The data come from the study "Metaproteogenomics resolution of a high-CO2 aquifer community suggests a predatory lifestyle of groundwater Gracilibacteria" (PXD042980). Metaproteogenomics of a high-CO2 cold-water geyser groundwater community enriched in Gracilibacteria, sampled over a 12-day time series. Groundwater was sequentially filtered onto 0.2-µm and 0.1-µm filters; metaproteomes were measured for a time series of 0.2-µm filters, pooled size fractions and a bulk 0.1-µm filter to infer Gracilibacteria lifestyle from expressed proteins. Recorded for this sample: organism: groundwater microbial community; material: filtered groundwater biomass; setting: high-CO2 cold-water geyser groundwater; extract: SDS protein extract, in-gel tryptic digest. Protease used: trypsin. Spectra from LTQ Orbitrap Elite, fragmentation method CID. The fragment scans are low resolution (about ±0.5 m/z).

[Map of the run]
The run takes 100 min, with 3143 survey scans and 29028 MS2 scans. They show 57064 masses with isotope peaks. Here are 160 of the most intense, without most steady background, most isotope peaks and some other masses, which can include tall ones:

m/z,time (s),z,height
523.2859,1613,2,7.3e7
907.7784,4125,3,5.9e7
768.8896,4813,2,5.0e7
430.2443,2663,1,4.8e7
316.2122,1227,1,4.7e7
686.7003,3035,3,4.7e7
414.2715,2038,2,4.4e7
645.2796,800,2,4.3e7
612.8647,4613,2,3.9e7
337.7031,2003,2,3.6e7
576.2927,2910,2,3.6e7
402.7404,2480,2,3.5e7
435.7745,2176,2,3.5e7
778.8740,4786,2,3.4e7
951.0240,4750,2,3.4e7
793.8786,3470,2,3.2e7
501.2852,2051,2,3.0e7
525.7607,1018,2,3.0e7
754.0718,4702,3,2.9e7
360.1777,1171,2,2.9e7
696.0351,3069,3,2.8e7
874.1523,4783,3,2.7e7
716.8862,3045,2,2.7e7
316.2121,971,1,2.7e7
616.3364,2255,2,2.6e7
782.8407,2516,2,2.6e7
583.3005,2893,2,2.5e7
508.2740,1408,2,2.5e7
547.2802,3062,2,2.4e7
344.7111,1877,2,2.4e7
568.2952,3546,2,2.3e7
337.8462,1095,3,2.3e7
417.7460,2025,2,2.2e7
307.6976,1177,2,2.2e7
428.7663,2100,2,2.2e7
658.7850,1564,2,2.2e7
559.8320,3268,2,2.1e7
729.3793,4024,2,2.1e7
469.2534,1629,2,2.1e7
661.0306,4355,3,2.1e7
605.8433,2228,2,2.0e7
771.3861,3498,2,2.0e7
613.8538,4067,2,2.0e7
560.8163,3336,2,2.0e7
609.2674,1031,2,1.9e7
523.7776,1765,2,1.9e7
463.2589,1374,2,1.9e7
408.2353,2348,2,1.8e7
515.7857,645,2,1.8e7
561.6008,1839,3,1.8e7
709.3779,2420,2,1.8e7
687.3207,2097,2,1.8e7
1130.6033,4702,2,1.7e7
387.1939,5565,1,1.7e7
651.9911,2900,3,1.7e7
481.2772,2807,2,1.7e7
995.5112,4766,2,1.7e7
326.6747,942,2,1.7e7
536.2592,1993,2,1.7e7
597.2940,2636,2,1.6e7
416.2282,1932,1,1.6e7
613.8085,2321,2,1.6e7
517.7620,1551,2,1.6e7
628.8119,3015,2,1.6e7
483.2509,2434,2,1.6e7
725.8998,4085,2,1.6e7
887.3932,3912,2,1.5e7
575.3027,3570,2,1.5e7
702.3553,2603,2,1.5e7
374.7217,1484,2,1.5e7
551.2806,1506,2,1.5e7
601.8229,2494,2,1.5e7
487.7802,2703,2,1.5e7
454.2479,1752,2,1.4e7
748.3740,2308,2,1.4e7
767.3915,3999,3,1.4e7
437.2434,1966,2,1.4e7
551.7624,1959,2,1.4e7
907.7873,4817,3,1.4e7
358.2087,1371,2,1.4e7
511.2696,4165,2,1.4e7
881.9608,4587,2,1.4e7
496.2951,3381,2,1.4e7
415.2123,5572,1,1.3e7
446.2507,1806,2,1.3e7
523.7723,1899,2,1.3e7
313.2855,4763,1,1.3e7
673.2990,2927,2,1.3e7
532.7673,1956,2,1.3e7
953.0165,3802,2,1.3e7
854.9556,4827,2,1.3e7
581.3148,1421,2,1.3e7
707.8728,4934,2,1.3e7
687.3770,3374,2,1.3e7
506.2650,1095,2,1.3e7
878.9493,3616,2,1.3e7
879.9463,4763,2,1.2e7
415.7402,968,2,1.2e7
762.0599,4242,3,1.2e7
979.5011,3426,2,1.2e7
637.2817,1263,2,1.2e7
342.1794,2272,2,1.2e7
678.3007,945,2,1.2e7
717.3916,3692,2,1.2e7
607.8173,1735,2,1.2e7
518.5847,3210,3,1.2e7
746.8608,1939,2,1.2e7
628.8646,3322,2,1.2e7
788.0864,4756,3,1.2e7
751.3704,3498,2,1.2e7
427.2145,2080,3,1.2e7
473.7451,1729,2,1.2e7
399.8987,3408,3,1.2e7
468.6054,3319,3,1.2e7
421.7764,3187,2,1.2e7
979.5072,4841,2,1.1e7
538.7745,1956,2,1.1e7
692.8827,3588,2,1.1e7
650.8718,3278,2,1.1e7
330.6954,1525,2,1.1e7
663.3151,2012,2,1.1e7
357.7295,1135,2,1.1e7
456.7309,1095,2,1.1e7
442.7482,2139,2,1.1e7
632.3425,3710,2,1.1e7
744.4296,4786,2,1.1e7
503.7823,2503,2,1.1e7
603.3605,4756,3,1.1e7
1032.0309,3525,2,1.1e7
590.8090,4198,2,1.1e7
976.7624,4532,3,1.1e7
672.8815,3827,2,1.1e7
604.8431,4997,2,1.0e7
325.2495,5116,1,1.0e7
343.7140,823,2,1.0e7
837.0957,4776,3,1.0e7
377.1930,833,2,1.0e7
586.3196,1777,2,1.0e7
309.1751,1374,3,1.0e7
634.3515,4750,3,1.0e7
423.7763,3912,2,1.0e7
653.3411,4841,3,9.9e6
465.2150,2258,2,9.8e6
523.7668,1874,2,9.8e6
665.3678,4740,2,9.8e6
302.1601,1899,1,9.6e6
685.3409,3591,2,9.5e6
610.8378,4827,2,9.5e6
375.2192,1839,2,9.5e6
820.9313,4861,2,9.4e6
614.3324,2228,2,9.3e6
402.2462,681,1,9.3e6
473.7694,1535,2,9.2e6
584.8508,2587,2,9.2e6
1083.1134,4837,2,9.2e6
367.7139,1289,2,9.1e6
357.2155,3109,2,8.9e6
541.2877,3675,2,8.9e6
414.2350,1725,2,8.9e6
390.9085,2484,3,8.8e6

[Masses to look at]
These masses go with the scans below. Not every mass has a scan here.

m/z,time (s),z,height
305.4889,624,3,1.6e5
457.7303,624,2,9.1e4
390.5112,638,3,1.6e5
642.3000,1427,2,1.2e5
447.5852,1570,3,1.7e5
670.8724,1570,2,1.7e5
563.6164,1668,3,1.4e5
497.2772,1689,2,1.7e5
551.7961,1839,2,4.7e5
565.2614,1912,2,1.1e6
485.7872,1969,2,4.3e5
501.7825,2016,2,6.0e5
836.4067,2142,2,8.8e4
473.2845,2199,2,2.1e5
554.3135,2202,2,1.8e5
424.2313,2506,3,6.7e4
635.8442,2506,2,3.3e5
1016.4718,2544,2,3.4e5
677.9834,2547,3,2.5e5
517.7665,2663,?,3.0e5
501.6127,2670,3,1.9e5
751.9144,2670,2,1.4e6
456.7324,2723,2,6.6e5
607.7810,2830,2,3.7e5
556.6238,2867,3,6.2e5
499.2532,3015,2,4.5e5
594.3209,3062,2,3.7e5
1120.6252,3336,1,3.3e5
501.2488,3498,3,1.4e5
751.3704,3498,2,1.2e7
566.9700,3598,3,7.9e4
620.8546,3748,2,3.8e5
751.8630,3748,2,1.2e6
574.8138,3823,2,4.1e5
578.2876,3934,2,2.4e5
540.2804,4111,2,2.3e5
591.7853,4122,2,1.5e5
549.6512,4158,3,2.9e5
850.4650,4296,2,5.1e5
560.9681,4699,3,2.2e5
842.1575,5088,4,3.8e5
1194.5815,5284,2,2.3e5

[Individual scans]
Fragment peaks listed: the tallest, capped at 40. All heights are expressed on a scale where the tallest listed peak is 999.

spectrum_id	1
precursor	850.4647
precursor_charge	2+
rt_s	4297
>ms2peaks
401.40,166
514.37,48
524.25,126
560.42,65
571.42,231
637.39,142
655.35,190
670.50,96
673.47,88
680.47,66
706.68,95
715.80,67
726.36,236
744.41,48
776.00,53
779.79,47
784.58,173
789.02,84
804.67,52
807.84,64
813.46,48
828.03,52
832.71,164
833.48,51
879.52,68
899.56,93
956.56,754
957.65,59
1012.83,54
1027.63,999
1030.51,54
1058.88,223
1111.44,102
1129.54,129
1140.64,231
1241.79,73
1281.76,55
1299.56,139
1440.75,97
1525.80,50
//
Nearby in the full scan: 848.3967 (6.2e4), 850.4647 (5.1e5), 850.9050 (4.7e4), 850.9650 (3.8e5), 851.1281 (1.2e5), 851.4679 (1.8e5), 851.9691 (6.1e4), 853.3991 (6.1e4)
Top candidate: TLDETIAGDNVGILLR
Match probability: 99%
Fragment assignments:
1027.63  y(10)
956.56  y(9)
726.36  b(7)-H2O
571.42  y(5)
1140.64  y(11)
655.35  b(6)-H2O
784.58  y(7)
401.40  y(3)
1299.56  b(13)
1129.54  b(11)
1111.44  b(11)-H2O
670.50  y(6)
899.56  y(8)
673.47  b(6)
1241.79  y(12)
560.42  b(5)
957.65  y(9) isotope
1281.76  b(13)-H2O
1030.51  b(10)
1525.80  b(15)
744.41  b(7)
514.37  y(4)

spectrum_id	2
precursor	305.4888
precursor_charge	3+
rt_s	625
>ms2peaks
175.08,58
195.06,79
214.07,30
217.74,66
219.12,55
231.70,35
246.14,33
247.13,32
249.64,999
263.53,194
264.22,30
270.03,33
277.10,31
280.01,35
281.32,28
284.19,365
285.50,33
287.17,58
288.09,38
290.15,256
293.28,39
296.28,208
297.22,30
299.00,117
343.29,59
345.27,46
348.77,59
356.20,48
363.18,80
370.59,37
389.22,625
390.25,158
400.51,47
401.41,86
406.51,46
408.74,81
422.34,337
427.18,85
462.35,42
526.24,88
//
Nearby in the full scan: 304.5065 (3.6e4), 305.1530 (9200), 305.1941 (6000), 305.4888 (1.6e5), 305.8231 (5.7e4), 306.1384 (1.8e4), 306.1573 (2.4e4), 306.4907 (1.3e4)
Top candidate: AM[Oxidation]HAVVDR
Match probability: 99%
Fragment assignments:
389.22  y(3)
422.34  y(7)^2
290.15  y(2)
263.53  b(5)^2
390.25  y(3) isotope
526.24  b(5)
427.18  b(4)
348.77  y(6)^2
175.08  y(1)
219.12  b(2)
356.20  b(3)
214.07  b(4)^2

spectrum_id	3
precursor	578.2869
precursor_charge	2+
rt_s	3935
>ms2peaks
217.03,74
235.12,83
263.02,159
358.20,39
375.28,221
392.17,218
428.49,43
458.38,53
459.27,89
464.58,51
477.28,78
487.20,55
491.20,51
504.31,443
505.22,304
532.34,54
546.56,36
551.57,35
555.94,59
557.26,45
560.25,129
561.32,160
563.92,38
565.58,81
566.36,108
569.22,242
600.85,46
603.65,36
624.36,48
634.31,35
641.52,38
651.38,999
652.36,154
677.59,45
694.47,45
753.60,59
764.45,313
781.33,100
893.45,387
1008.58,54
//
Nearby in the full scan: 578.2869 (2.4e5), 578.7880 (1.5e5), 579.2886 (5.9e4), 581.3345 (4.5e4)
Top candidate: FDELFESLR
Match probability: 99%
Fragment assignments:
651.38  y(5)
504.31  y(4)
893.45  y(7)
764.45  y(6)
569.22  precursor-H2O^2
375.28  y(3)
392.17  b(3)
263.02  b(2)
652.36  b(5)
781.33  b(6)
235.12  a(2)
477.28  a(4)
1008.58  y(8)
624.36  a(5)
358.20  y(3)-NH3

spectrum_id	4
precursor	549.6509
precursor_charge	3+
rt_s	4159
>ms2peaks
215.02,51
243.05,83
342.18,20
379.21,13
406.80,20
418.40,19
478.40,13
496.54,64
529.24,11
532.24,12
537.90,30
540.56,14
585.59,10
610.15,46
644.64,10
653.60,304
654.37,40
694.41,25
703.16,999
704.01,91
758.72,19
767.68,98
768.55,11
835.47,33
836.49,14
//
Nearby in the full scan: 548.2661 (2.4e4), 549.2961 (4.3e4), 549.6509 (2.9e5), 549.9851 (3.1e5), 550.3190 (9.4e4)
Top candidate: LEVSQVRPFLVGFR
Match probability: 99%
Fragment assignments:
703.16  y(12)^2
653.60  y(11)^2
767.68  y(13)^2
243.05  b(2)
496.54  y(8)^2
610.15  y(10)^2
835.47  y(7)
406.80  b(7)^2
342.18  b(3)
836.49  y(7) isotope
379.21  y(3)

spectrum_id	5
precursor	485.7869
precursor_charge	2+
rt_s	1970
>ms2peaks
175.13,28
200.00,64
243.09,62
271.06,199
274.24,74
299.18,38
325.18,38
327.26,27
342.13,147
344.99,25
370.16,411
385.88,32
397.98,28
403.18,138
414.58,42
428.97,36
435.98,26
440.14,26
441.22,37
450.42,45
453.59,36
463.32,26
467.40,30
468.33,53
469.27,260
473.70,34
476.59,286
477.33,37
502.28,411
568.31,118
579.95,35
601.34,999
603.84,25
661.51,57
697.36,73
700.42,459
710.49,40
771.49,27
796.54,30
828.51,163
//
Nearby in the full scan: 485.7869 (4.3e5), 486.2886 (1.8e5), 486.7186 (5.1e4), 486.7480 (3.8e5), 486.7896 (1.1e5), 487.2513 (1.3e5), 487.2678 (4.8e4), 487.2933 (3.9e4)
Top candidate: AAGAVVVEVR
Match probability: 99%
Fragment assignments:
601.34  y(5)
700.42  y(6)
370.16  b(5)
502.28  y(4)
476.59  precursor-H2O^2
469.27  b(6)
271.06  b(4)
828.51  y(8)
403.18  y(3)
568.31  b(7)
274.24  y(2)
697.36  b(8)
200.00  b(3)
243.09  a(4)
450.42  y(9)^2
796.54  b(9)
175.13  y(1)
771.49  y(7)

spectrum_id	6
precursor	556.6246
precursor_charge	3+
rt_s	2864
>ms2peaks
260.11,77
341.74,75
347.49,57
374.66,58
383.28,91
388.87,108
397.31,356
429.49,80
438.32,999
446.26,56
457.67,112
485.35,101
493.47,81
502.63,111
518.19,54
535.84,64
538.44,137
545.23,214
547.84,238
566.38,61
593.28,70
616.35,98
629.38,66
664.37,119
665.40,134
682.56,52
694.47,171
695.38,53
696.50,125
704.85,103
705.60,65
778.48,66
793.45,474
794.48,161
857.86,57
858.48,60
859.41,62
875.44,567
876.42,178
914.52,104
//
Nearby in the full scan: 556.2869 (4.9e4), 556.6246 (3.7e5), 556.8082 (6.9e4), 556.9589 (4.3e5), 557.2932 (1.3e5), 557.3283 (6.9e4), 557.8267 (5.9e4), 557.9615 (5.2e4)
Top candidate: VPHLAFQPNAM[Oxidation]ADLK
Match probability: 99%
Fragment assignments:
438.32  y(8)^2
875.44  y(8)
793.45  b(7)
397.31  b(7)^2
876.42  y(8) isotope
794.48  b(7) isotope
538.44  b(10)^2
665.40  b(6)
664.37  y(6)
502.63  y(9)^2 or b(9)^2
704.85  b(13)^2
593.28  y(5)
778.48  y(7)
858.48  y(8)-NH3
446.26  y(4)

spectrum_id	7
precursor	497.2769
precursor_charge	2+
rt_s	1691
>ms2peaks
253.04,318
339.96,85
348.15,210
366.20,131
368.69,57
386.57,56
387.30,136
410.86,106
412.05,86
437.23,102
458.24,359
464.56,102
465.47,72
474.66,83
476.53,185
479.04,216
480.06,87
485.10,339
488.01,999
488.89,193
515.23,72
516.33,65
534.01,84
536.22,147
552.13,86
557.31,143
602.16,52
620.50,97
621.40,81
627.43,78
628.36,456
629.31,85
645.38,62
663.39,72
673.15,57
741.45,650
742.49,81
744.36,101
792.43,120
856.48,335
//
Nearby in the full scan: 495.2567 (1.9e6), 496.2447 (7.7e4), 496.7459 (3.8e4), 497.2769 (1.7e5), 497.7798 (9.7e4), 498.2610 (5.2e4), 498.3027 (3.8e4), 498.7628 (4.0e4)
Top candidate: HDIAVPVSR
Match probability: 90%
Fragment assignments:
488.01  precursor-H2O^2
741.45  y(7)
628.36  y(6)
458.24  y(4)
856.48  y(8)
253.04  b(2)
348.15  b(3)-H2O
536.22  b(5)
557.31  y(5)
366.20  b(3)
437.23  b(4)
629.31  y(6) isotope
742.49  y(7) isotope

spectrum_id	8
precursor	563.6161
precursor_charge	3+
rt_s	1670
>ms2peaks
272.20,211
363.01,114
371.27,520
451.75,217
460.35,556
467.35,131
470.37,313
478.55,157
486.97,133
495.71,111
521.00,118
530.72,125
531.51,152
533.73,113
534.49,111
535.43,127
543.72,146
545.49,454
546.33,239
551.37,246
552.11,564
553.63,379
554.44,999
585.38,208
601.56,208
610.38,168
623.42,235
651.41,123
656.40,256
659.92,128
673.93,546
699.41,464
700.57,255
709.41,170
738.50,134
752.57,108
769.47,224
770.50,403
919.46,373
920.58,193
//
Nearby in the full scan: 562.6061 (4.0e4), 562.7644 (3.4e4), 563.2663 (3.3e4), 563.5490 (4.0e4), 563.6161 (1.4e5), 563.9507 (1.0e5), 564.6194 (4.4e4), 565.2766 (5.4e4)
Top candidate: QKNEGQAYANDVVPR
Match probability: 99%
Fragment assignments:
460.35  b(8)^2
371.27  y(3) or b(3)
699.41  y(6)
770.50  y(7)
919.46  b(8)
470.37  y(4)
700.57  y(6) isotope
272.20  y(2)
585.38  y(5)
920.58  b(8) isotope
709.41  b(13)^2
610.38  b(11)^2
486.97  b(9)-H2O^2
467.35  y(8)^2
659.92  y(12)^2 or b(12)^2
521.00  y(14)^3
495.71  b(9)^2

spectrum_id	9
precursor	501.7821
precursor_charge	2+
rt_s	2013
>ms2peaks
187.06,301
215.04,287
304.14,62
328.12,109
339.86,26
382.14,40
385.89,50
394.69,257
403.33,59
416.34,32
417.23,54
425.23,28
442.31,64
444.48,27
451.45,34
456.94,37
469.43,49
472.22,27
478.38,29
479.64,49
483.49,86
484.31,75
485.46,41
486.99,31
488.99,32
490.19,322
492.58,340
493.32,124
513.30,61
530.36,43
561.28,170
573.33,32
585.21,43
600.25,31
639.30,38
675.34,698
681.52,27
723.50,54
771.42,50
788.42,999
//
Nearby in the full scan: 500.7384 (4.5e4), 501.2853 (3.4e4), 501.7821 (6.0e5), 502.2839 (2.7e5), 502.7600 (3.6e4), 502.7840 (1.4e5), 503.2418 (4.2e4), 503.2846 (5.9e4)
Top candidate: TLINASVER
Match probability: 99%
Fragment assignments:
788.42  y(7)
675.34  y(6)
492.58  precursor-H2O^2
490.19  y(4)
187.06  a(2)
215.04  b(2)
394.69  y(7)^2
561.28  y(5)
328.12  b(3)
442.31  b(4)
304.14  y(2)
513.30  b(5)
403.33  y(3)
771.42  y(7)-NH3
600.25  b(6)
425.23  b(4)-NH3
472.22  y(4)-H2O

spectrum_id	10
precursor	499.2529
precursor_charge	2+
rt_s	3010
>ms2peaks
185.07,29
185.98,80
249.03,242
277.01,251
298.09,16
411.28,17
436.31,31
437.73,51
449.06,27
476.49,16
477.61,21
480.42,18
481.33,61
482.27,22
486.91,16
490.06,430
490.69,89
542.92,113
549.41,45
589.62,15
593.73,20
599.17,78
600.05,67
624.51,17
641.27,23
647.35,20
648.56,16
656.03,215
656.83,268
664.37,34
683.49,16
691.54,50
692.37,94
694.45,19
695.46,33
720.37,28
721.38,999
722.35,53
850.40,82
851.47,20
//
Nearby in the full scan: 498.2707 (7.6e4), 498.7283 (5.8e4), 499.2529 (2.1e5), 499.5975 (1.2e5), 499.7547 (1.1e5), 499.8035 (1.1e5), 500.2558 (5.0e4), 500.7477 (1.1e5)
Top candidate: FEGDLFAAK
Match probability: 99%
Fragment assignments:
721.38  y(7)
490.06  precursor-H2O^2
277.01  b(2)
249.03  a(2)
850.40  y(8)
722.35  y(7) isotope
549.41  y(5)
664.37  y(6)
436.31  y(4)
449.06  b(4)

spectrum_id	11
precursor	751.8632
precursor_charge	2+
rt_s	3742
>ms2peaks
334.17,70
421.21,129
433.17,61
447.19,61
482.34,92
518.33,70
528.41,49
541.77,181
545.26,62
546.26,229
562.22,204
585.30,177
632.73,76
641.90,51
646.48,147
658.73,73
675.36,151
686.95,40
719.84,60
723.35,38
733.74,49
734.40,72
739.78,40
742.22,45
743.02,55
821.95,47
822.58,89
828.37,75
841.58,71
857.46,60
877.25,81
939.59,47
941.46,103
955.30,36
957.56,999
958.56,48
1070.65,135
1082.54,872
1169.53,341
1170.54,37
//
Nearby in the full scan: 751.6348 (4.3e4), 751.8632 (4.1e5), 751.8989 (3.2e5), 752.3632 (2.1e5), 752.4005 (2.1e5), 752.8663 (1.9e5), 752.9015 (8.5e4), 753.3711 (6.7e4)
Top candidate: GYLSPYFIN[Deamidated]NADK
Match probability: 75%
Also possible: GYLSPYFINN[Deamidated]ADK [20%]
Fragment assignments, taking the likeliest candidate:
1082.54  y(9)
1169.53  y(10)
562.22  y(5)
541.77  y(9)^2
585.30  y(10)^2
675.36  y(6)
421.21  b(4)
941.46  b(8)
822.58  y(7)
828.37  b(7)
518.33  b(5)
334.17  b(3)
545.26  y(5)-NH3
447.19  y(4)
743.02  precursor-H2O^2
641.90  y(11)^2
723.35  y(12)^2
1170.54  b(10)

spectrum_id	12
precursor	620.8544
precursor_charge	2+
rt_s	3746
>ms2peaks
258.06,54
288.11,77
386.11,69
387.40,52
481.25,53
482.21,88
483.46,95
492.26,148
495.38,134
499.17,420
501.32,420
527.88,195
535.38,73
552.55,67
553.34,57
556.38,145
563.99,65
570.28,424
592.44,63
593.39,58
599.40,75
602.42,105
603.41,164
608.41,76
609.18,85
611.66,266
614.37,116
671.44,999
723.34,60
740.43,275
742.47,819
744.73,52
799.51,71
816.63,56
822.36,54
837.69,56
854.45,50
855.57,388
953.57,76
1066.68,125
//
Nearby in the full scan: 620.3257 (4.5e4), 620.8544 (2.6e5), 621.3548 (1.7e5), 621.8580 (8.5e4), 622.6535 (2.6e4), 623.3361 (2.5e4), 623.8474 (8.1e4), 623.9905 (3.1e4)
Top candidate: DAAQLAGLNVLR
Match probability: 50%
Also possible: DAAQLAGINVLR [50%]
Fragment assignments, taking the likeliest candidate:
671.44  y(6)
742.47  y(7)
570.28  b(6)
499.17  b(5)
501.32  y(4)
855.57  y(8)
740.43  b(8)
611.66  precursor-H2O^2
527.88  y(10)^2
492.26  y(9)^2
1066.68  b(11)
614.37  y(5)
483.46  y(4)-H2O or y(9)-H2O^2
482.21  b(5)-NH3
609.18  b(7)-H2O
288.11  y(2)
953.57  b(10)
599.40  a(7)
386.11  b(4)
723.34  b(8)-NH3
258.06  b(3)
481.25  b(5)-H2O
387.40  y(3)
854.45  b(9)

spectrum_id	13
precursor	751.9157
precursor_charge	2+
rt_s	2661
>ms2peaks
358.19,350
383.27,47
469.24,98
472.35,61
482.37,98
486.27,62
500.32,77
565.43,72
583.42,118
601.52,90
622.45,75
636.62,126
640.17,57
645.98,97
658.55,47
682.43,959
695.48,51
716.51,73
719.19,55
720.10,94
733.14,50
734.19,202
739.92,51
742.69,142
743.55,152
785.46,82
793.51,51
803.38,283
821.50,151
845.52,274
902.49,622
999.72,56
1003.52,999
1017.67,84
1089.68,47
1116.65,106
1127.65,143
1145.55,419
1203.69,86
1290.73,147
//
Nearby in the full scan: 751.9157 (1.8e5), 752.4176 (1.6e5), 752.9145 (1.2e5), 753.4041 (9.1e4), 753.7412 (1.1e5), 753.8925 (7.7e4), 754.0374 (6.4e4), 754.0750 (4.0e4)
Top candidate: LVSSITGYPVQPNK
Match probability: 99%
Fragment assignments:
1003.52  y(9)
682.43  y(6)
902.49  y(8)
1145.55  b(11)
358.19  y(3)
803.38  b(8)-H2O
845.52  y(7)
821.50  b(8)
1290.73  y(12)
1127.65  b(11)-H2O
583.42  b(6)-H2O
1116.65  y(10)
482.37  b(5)-H2O
469.24  y(4)-NH3
645.98  y(12)^2
601.52  b(6)
1203.69  y(11)
1017.67  b(10)
500.32  b(5)
486.27  y(4)
472.35  a(5)
999.72  b(10)-H2O
695.48  y(13)^2
793.51  a(8)
658.55  b(7)

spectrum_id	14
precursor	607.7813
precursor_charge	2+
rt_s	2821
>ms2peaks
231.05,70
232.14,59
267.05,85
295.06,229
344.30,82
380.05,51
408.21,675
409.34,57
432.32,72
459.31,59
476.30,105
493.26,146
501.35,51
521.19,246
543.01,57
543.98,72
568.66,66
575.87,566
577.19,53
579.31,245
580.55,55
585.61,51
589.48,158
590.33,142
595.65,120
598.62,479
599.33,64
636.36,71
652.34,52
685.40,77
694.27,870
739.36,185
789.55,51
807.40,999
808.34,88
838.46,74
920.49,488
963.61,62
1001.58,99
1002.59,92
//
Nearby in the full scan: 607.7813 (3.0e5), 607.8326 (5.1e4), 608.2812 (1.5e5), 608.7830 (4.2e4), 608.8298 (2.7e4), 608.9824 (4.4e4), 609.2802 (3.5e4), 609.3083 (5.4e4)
Top candidate: M[Oxidation]FLIDM[Oxidation]EAGR
Match probability: 99%
Fragment assignments:
807.40  y(7)
694.27  y(6)
408.21  b(3)
920.49  y(8)
598.62  precursor-H2O^2
521.19  b(4)
579.31  y(5)
295.06  b(2)
493.26  a(4)
808.34  y(7) isotope
267.05  a(2)
432.32  y(4)
636.36  b(5)
232.14  y(2)
409.34  b(3) isotope

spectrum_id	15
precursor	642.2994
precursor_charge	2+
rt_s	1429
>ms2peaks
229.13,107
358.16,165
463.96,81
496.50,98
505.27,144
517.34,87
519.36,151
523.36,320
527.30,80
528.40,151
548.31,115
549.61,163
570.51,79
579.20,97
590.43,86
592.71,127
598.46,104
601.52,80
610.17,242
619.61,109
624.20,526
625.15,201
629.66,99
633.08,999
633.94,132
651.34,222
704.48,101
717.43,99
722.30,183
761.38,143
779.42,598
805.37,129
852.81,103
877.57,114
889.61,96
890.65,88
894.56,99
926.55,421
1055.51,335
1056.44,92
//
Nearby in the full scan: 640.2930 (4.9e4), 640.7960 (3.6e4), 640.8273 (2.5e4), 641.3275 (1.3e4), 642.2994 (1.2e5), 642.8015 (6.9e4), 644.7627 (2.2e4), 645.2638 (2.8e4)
Top candidate: VEEFGAQGM[Oxidation]TAK
Match probability: 99%
Fragment assignments:
633.08  precursor-H2O^2
779.42  y(8)
926.55  y(9)
1055.51  y(10)
523.36  y(5)
651.34  y(6)
722.30  y(7)
358.16  b(3)
528.40  y(10)^2
505.27  b(4)
761.38  b(7)
592.71  y(11)^2
229.13  b(2)
1056.44  y(10) isotope
463.96  y(9)^2

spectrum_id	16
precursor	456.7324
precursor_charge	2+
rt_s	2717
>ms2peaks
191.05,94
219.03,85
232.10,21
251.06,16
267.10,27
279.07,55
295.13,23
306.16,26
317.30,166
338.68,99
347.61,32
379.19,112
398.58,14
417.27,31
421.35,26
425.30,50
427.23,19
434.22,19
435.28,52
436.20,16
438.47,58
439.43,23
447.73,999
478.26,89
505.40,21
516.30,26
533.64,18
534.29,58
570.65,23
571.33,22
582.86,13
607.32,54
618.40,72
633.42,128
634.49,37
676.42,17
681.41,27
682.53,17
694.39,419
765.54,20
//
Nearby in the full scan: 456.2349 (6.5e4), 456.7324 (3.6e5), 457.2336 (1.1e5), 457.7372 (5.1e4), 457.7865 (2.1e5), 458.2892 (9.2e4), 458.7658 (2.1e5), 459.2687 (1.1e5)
Top candidate: AFSEVFGR
Match probability: 99%
Fragment assignments:
447.73  precursor-H2O^2
694.39  y(6)
379.19  y(3)
338.68  y(6)-H2O^2
191.05  a(2)
478.26  y(4)
219.03  b(2)
534.29  b(5)
607.32  y(5)
435.28  b(4)
417.27  b(4)-H2O
681.41  b(6)
421.35  y(7)^2
306.16  b(3)
516.30  b(5)-H2O
232.10  y(2)
436.20  b(4) isotope

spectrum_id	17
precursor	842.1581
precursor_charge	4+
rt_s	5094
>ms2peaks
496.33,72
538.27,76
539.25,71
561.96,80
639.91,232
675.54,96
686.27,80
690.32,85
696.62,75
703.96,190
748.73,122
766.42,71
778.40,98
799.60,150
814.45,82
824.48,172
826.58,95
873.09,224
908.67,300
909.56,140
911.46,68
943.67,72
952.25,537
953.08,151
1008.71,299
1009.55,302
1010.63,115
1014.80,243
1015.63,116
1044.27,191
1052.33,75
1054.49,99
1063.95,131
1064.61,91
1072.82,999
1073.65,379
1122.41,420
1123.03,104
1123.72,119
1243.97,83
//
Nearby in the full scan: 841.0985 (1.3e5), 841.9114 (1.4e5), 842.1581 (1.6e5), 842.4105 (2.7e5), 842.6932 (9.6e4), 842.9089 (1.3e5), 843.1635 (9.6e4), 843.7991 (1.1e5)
Top candidate: DAHPMAVLTGLIGALSAFYHDSTDINN[Deamidated]PEHR with an M+2 precursor
Match probability: 45%
Also possible: DAHPMAVLTGLIGALSAFYHDSTDIN[Deamidated]NPEHR with an M+2 precursor [35%]; DAHPMAVLTGLIGALSAFYHDSTDINNPEHR with an M+3 precursor [10%]
Fragment assignments, taking the likeliest candidate:
1072.82  y(19)^2
952.25  y(16)^2
1044.27  y(18)^2
1063.95  b(30)^3 or y(19)-H2O^2
538.27  y(4)
696.62  y(18)^3
943.67  y(16)-H2O^2

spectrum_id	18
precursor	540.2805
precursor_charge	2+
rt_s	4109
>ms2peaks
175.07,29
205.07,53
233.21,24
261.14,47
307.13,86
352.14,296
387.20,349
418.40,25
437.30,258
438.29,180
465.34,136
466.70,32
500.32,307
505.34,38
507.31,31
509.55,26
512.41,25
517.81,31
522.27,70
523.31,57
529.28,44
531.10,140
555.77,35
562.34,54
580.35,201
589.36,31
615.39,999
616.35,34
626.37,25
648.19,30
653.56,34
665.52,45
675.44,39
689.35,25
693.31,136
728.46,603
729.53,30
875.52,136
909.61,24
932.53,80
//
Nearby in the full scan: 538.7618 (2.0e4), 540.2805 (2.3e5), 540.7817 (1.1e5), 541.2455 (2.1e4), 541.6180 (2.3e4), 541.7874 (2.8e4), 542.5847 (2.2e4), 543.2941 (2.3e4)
Top candidate: FGFIDLPDR
Match probability: 99%
Fragment assignments:
615.39  y(5)
728.46  y(6)
387.20  y(3)
500.32  y(4)
352.14  b(3)
437.30  a(4)
580.35  b(5)
531.10  precursor-H2O^2
875.52  y(7)
693.31  b(6)
465.34  b(4)
932.53  y(8)
562.34  b(5)-H2O
205.07  b(2)
675.44  b(6)-H2O
616.35  y(5) isotope
466.70  y(8)^2
729.53  y(6) isotope
175.07  y(1)

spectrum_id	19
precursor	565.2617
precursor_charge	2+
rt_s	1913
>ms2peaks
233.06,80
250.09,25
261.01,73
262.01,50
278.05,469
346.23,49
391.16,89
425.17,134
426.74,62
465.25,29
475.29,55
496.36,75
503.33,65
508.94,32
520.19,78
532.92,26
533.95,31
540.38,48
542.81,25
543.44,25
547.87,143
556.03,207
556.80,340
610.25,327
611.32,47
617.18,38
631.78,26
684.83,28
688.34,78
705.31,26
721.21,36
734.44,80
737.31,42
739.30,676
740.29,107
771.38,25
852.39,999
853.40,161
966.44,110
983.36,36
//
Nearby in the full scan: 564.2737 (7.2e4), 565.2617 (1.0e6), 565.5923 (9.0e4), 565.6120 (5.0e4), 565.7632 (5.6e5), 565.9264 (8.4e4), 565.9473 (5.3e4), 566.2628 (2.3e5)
Top candidate: YNIENAYDK
Match probability: 99%
Fragment assignments:
852.39  y(7)
739.30  y(6)
278.05  b(2)
610.25  y(5)
556.03  precursor-H2O^2
853.40  y(7) isotope
425.17  y(3)
966.44  y(8)
740.29  y(6) isotope
391.16  b(3)
688.34  b(6)-NH3
520.19  b(4)
496.36  y(4)
261.01  b(2)-NH3
503.33  b(4)-NH3
426.74  y(7)^2
611.32  y(5) isotope
617.18  b(5)-NH3
721.21  y(6)-H2O
983.36  b(8)
705.31  b(6)
250.09  a(2)

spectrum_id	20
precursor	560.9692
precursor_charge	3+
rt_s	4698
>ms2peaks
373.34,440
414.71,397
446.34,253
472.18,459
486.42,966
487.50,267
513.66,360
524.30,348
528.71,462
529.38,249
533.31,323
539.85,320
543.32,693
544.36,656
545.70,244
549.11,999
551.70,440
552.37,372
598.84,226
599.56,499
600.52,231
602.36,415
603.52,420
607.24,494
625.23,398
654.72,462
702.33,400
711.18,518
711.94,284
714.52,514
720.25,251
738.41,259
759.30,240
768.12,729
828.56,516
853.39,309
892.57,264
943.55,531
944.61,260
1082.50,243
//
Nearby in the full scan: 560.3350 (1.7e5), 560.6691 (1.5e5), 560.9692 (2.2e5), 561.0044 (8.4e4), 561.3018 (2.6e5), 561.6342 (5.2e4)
Top candidate: YSSWTLDNDILLIK
Match probability: 99%
Fragment assignments:
486.42  y(4)
768.12  b(13)^2
943.55  y(8)
828.56  y(7)
714.52  y(6)
599.56  y(5)
528.71  y(9)^2
654.72  b(11)^2
472.18  y(8)^2
373.34  y(3)
625.23  b(5)
414.71  y(7)^2
524.30  b(4)
853.39  b(7)
487.50  y(4) isotope
944.61  y(8) isotope
738.41  b(6)
1082.50  b(9)
759.30  y(13)^2 or b(13)-H2O^2
600.52  y(5) isotope

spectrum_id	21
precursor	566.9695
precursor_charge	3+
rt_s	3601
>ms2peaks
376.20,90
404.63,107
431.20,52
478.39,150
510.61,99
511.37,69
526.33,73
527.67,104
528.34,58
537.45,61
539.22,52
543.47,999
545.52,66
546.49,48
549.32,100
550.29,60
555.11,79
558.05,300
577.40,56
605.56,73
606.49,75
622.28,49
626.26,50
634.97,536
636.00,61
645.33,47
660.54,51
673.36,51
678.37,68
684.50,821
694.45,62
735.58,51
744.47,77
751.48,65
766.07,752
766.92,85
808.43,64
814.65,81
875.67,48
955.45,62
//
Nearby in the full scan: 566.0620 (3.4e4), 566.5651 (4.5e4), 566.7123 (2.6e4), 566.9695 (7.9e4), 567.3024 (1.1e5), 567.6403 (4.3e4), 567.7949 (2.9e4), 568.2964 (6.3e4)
Top candidate: APYVDVVFGPQTLHR
Match probability: 99%
Fragment assignments:
543.47  y(14)^3
684.50  y(12)^2
766.07  y(13)^2
634.97  y(11)^2
478.39  y(8)^2
404.63  y(7)^2
527.67  y(9)^2
376.20  y(6)^2
814.65  y(14)^2
744.47  b(7)
526.33  y(4)
751.48  y(6)
808.43  y(7)
694.45  b(13)^2
955.45  y(8)
577.40  y(10)^2
431.20  b(4)
645.33  b(6)

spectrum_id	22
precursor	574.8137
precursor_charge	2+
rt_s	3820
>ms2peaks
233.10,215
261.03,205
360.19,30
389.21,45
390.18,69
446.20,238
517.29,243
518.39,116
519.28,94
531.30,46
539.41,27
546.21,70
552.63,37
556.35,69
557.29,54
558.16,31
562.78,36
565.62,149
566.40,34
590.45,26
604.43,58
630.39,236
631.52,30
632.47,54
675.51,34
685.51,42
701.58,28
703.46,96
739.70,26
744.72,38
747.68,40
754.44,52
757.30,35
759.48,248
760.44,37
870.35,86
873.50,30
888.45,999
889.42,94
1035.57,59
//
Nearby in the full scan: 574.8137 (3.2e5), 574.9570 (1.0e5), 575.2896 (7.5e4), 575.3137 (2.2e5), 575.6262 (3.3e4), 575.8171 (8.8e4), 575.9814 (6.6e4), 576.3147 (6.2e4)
Top candidate: LFEEIAGLEK
Match probability: 99%
Fragment assignments:
888.45  y(8)
759.48  y(7)
517.29  y(5)
446.20  y(4)
630.39  y(6)
233.10  a(2)
261.03  b(2)
565.62  precursor-H2O^2
703.46  b(6)
519.28  b(4)
889.42  y(8) isotope
390.18  b(3)
1035.57  y(9)
604.43  a(5)
632.47  b(5)
389.21  y(3)
685.51  b(6)-H2O
631.52  y(6) isotope
873.50  b(8)

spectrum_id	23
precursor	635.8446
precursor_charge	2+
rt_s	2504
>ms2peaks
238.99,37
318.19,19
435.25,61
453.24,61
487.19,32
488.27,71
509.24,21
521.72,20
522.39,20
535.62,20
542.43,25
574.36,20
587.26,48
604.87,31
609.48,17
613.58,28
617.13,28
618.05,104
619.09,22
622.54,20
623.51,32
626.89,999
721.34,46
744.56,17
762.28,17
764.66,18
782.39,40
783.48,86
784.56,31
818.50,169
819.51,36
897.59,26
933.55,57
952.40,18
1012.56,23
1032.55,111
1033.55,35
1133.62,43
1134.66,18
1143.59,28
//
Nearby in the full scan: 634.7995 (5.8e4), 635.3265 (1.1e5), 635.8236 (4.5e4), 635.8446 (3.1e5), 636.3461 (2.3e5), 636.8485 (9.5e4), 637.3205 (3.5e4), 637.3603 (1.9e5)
Top candidate: HTVDPVLTNFK
Match probability: 99%
Fragment assignments:
626.89  precursor-H2O^2
818.50  y(7)
1032.55  y(9)
435.25  b(4)-H2O
453.24  b(4)
933.55  y(8)
721.34  y(6)
1133.62  y(10)
238.99  b(2)
819.51  y(7) isotope
1033.55  y(9) isotope
509.24  y(4)
1134.66  y(10) isotope

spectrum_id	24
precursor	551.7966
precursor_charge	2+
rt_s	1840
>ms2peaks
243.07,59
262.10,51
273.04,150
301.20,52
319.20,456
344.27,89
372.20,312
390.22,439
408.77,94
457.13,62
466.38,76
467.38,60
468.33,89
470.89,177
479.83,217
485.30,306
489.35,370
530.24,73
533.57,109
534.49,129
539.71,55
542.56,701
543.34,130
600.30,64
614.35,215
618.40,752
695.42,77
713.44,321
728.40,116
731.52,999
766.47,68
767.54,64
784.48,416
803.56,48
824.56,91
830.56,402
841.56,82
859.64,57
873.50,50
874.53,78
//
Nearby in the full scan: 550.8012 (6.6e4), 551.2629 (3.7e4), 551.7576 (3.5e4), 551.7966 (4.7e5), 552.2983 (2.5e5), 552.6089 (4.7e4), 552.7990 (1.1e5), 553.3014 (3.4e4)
Top candidate: SGQVLEVAGSR
Match probability: 99%
Fragment assignments:
731.52  y(7)
618.40  y(6)
542.56  precursor-H2O^2
319.20  y(3)
390.22  y(4)
784.48  b(8)
830.56  y(8)
489.35  y(5)
713.44  b(7)
372.20  b(4)
485.30  b(5)
479.83  y(9)^2
614.35  b(6)
470.89  y(9)-H2O^2
273.04  b(3)
824.56  b(9)-NH3
344.27  a(4)
468.33  b(5)-NH3
841.56  b(9)
695.42  b(7)-H2O
766.47  b(8)-H2O
600.30  y(6)-H2O
301.20  y(3)-H2O
262.10  y(2)

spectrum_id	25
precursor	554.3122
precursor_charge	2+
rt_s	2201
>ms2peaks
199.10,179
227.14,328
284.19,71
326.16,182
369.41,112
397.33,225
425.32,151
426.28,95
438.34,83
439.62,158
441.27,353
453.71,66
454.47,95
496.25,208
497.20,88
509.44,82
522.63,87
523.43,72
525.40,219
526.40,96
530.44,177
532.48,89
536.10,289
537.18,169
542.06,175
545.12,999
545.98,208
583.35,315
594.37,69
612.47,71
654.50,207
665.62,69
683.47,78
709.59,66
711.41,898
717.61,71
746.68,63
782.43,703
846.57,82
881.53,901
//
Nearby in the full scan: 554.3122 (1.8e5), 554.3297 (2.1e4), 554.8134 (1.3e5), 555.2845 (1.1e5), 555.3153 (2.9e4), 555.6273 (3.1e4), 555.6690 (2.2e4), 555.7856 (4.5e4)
Top candidate: LIIGGASAYSR
Match probability: 98%
Fragment assignments:
545.12  precursor-H2O^2
881.53  y(9)
711.41  y(7)
441.27  y(9)^2
227.14  b(2)
583.35  y(5)
397.33  b(4)
525.40  b(6)
496.25  y(4)
654.50  y(6)
199.10  a(2)
425.32  y(3)
369.41  a(4)
526.40  b(6) isotope
454.47  b(5)
497.20  y(4) isotope
846.57  b(9)
683.47  b(8)
612.47  b(7)
665.62  b(8)-H2O
594.37  b(7)-H2O

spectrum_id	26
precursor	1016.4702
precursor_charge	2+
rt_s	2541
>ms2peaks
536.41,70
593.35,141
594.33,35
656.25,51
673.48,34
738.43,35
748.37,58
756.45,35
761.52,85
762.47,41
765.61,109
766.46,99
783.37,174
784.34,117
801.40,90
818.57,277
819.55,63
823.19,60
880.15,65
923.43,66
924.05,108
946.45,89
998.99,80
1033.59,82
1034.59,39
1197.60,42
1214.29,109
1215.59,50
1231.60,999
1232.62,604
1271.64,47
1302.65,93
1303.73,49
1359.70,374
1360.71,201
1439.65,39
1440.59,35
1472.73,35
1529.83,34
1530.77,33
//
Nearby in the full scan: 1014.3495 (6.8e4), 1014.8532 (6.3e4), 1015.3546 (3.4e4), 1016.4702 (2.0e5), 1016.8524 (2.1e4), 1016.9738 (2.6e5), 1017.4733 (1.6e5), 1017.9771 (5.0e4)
Top candidate: DASNN[Deamidated]GIGAPTSGAGPAGPYTR
Match probability: 85%
Also possible: DASN[Deamidated]NGIGAPTSGAGPAGPYTR [10%]
Fragment assignments, taking the likeliest candidate:
1231.60  y(13)
1232.62  y(13) isotope
1359.70  y(15)
818.57  y(8)
1360.71  y(15) isotope
783.37  b(9)-H2O
593.35  y(5)
765.61  y(17)^2
1302.65  y(14)
801.40  b(9)
946.45  y(10)
761.52  y(7)
1033.59  y(11)
536.41  y(4)
923.43  y(20)^2
880.15  y(19)^2
819.55  y(8) isotope
823.19  y(18)^2
656.25  b(7)-NH3
1303.73  y(14) isotope
1271.64  b(15)
1197.60  b(14)-NH3
762.47  y(7) isotope
1439.65  b(17)
1034.59  y(11) isotope
594.33  y(5) isotope
1440.59  b(17) isotope
1472.73  y(16)
756.45  y(17)-H2O^2
673.48  b(7)
1529.83  y(17)
1530.77  y(17) isotope

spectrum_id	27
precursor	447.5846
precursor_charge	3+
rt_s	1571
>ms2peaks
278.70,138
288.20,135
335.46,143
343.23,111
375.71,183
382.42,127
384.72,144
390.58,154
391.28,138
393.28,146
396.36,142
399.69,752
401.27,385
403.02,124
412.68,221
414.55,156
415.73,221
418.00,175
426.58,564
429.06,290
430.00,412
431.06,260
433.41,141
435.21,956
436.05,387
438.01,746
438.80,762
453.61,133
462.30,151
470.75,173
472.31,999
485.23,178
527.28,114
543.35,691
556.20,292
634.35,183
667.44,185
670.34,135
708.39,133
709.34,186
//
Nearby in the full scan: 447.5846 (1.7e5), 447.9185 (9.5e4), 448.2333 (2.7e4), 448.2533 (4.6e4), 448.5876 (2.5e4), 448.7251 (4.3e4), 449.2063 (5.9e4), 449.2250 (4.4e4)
Top candidate: RVNDANQAAILR
Match probability: 99%
Fragment assignments:
472.31  y(4)
435.21  b(8)^2
399.69  b(7)^2
543.35  y(5)
401.27  y(3)
556.20  b(5)
485.23  b(4)
470.75  b(9)^2
393.28  y(7)^2
278.70  b(5)^2
670.34  b(6)
288.20  y(2)
527.28  b(10)^2

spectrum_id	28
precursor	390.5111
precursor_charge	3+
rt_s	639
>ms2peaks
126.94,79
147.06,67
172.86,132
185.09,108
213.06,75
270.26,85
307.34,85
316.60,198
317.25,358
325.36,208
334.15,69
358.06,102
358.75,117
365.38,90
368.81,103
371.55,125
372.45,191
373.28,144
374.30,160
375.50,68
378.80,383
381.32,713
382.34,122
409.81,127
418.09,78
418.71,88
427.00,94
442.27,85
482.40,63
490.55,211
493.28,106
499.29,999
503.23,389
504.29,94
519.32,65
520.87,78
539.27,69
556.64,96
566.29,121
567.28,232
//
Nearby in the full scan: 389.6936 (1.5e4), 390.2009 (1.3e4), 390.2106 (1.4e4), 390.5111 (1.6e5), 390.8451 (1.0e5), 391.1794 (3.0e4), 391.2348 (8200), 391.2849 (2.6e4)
Top candidate: GDNHDQDAGIK
Match probability: 99%
Fragment assignments:
499.29  y(9)^2
503.23  y(5)
317.25  y(3)
316.60  y(6)^2
172.86  b(2)
556.64  y(10)^2
504.29  y(5) isotope
427.00  b(8)^2
442.27  y(8)^2
270.26  b(5)^2
418.09  b(8)-H2O^2
539.27  b(5)
334.15  b(6)^2
147.06  y(1)

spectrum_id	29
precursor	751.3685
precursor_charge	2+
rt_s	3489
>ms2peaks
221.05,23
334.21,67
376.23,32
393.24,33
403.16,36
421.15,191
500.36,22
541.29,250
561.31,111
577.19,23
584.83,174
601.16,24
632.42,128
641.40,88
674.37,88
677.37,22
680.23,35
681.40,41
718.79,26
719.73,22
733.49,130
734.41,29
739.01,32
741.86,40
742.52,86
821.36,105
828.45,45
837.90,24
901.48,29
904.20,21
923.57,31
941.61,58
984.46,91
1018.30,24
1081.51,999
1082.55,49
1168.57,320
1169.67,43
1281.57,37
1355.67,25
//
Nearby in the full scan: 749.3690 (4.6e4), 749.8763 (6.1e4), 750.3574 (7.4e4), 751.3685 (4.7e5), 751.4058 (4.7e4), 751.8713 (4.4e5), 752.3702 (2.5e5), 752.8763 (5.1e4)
Top candidate: GYLSPYFINNADK
Match probability: 99%
Fragment assignments:
1081.51  y(9)
1168.57  y(10)
541.29  y(9)^2
421.15  b(4)
584.83  y(10)^2
632.42  y(11)-H2O^2
561.31  y(5)
821.36  y(7)
984.46  y(8)
674.37  y(6)
641.40  y(11)^2
742.52  precursor-H2O^2
334.21  b(3)
941.61  b(8)
1082.55  y(9) isotope
828.45  b(7)
681.40  b(6)
1281.57  y(11)
403.16  b(4)-H2O
393.24  a(4)
923.57  b(8)-H2O
1355.67  b(12)
221.05  b(2)
500.36  b(5)-H2O

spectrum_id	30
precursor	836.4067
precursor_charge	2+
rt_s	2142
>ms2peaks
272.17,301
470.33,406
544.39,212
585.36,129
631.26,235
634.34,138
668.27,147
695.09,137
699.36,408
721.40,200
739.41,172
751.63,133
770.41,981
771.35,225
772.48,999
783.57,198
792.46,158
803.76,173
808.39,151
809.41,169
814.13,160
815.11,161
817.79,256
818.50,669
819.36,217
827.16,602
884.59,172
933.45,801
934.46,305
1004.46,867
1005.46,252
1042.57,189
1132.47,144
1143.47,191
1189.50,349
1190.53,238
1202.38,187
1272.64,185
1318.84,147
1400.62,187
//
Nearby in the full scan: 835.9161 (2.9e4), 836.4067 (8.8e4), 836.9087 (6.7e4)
Compared with scan 8, this peptide measures about 17.03 Da lighter. The peaks in common include that scan's y(2), y(4), y(5), y(6) and y(7).
Top candidate: [Gln->pyro-Glu]-QKNEGQAYANDVVPR
Match probability: 99%
Fragment assignments:
770.41  y(7)
1004.46  y(9)
933.45  y(8)
827.16  precursor-H2O^2
699.36  y(6)
470.33  y(4)
1189.50  y(11)
934.46  y(8) isotope
272.17  y(2)
1005.46  y(9) isotope
1190.53  y(11) isotope
771.35  y(7) isotope
544.39  b(10)^2
721.40  b(7)-H2O
1400.62  b(13)
1202.38  b(11)
739.41  b(7)
668.27  b(6)
1132.47  y(10)
585.36  y(5)

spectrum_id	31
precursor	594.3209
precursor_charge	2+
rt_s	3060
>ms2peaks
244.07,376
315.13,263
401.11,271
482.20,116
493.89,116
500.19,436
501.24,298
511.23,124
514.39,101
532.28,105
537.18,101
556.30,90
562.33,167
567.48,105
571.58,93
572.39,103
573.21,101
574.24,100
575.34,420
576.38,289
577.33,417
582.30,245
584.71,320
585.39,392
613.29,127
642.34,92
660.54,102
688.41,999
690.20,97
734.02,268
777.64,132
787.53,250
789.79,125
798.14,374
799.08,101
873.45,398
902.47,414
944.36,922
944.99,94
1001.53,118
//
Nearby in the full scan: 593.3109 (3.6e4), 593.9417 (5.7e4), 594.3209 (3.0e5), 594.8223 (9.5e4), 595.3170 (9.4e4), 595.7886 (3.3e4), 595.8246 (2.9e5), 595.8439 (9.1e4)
Top candidate: ADVDVIM[Oxidation]IAPK
Match probability: 99%
Fragment assignments:
688.41  y(6)
944.36  b(9)
500.19  b(5)
575.34  y(5)
902.47  y(8)
873.45  b(8)
585.39  precursor-H2O^2
244.07  y(2)
401.11  b(4)
315.13  y(3)
787.53  y(7)
613.29  b(6)
1001.53  y(9)
482.20  b(5)-H2O

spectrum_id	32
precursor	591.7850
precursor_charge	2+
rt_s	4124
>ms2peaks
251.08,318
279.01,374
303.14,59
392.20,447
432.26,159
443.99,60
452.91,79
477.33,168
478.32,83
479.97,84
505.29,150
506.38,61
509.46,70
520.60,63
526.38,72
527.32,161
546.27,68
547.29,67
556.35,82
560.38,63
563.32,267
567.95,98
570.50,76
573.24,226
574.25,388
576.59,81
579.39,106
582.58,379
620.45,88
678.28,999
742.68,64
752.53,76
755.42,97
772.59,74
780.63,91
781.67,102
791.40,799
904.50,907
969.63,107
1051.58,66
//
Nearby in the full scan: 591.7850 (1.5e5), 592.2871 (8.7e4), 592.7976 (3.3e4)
Top candidate: MFLIDMEAGR
Match probability: 99%
Fragment assignments:
678.28  y(6)
904.50  y(8)
791.40  y(7)
392.20  b(3)
582.58  precursor-H2O^2
279.01  b(2)
251.08  a(2)
563.32  y(5)
477.33  a(4)
432.26  y(4)
505.29  b(4)
620.45  b(5)
452.91  y(8)^2
526.38  y(9)^2
546.27  y(5)-NH3
1051.58  y(9)
506.38  b(4) isotope
303.14  y(3)

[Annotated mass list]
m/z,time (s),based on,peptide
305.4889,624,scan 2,AM[Oxidation]HAVVDR
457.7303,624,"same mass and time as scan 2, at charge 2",AM[Oxidation]HAVVDR
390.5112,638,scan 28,GDNHDQDAGIK
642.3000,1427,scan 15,VEEFGAQGM[Oxidation]TAK
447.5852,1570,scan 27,RVNDANQAAILR
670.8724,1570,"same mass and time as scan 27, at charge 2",RVNDANQAAILR
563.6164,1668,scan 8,QKNEGQAYANDVVPR
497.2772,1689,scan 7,HDIAVPVSR
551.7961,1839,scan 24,SGQVLEVAGSR
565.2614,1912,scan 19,YNIENAYDK
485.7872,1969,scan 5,AAGAVVVEVR
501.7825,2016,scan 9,TLINASVER
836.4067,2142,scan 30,[Gln->pyro-Glu]-QKNEGQAYANDVVPR
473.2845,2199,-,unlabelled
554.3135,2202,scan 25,LIIGGASAYSR
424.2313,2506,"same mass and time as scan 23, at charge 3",HTVDPVLTNFK
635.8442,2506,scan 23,HTVDPVLTNFK
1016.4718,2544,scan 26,DASNN[Deamidated]GIGAPTSGAGPAGPYTR (site uncertain)
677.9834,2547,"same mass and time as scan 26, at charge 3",DASNN[Deamidated]GIGAPTSGAGPAGPYTR (site uncertain)
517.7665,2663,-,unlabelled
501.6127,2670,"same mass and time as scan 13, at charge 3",LVSSITGYPVQPNK
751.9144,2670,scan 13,LVSSITGYPVQPNK
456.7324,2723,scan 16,AFSEVFGR
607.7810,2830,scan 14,M[Oxidation]FLIDM[Oxidation]EAGR
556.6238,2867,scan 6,VPHLAFQPNAM[Oxidation]ADLK
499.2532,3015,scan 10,FEGDLFAAK
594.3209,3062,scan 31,ADVDVIM[Oxidation]IAPK
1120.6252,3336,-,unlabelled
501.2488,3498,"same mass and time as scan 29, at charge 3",GYLSPYFINNADK
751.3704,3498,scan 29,GYLSPYFINNADK
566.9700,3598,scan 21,APYVDVVFGPQTLHR
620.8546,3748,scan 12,DAAQLAGLNVLR (I or L uncertain)
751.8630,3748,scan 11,GYLSPYFIN[Deamidated]NADK (site uncertain)
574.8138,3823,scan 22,LFEEIAGLEK
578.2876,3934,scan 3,FDELFESLR
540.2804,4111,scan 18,FGFIDLPDR
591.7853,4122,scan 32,MFLIDMEAGR
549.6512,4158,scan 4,LEVSQVRPFLVGFR
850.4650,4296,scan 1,TLDETIAGDNVGILLR
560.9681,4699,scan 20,YSSWTLDNDILLIK
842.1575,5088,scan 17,DAHPMAVLTGLIGALSAFYHDSTDINN[Deamidated]PEHR with an M+2 precursor (uncertain)
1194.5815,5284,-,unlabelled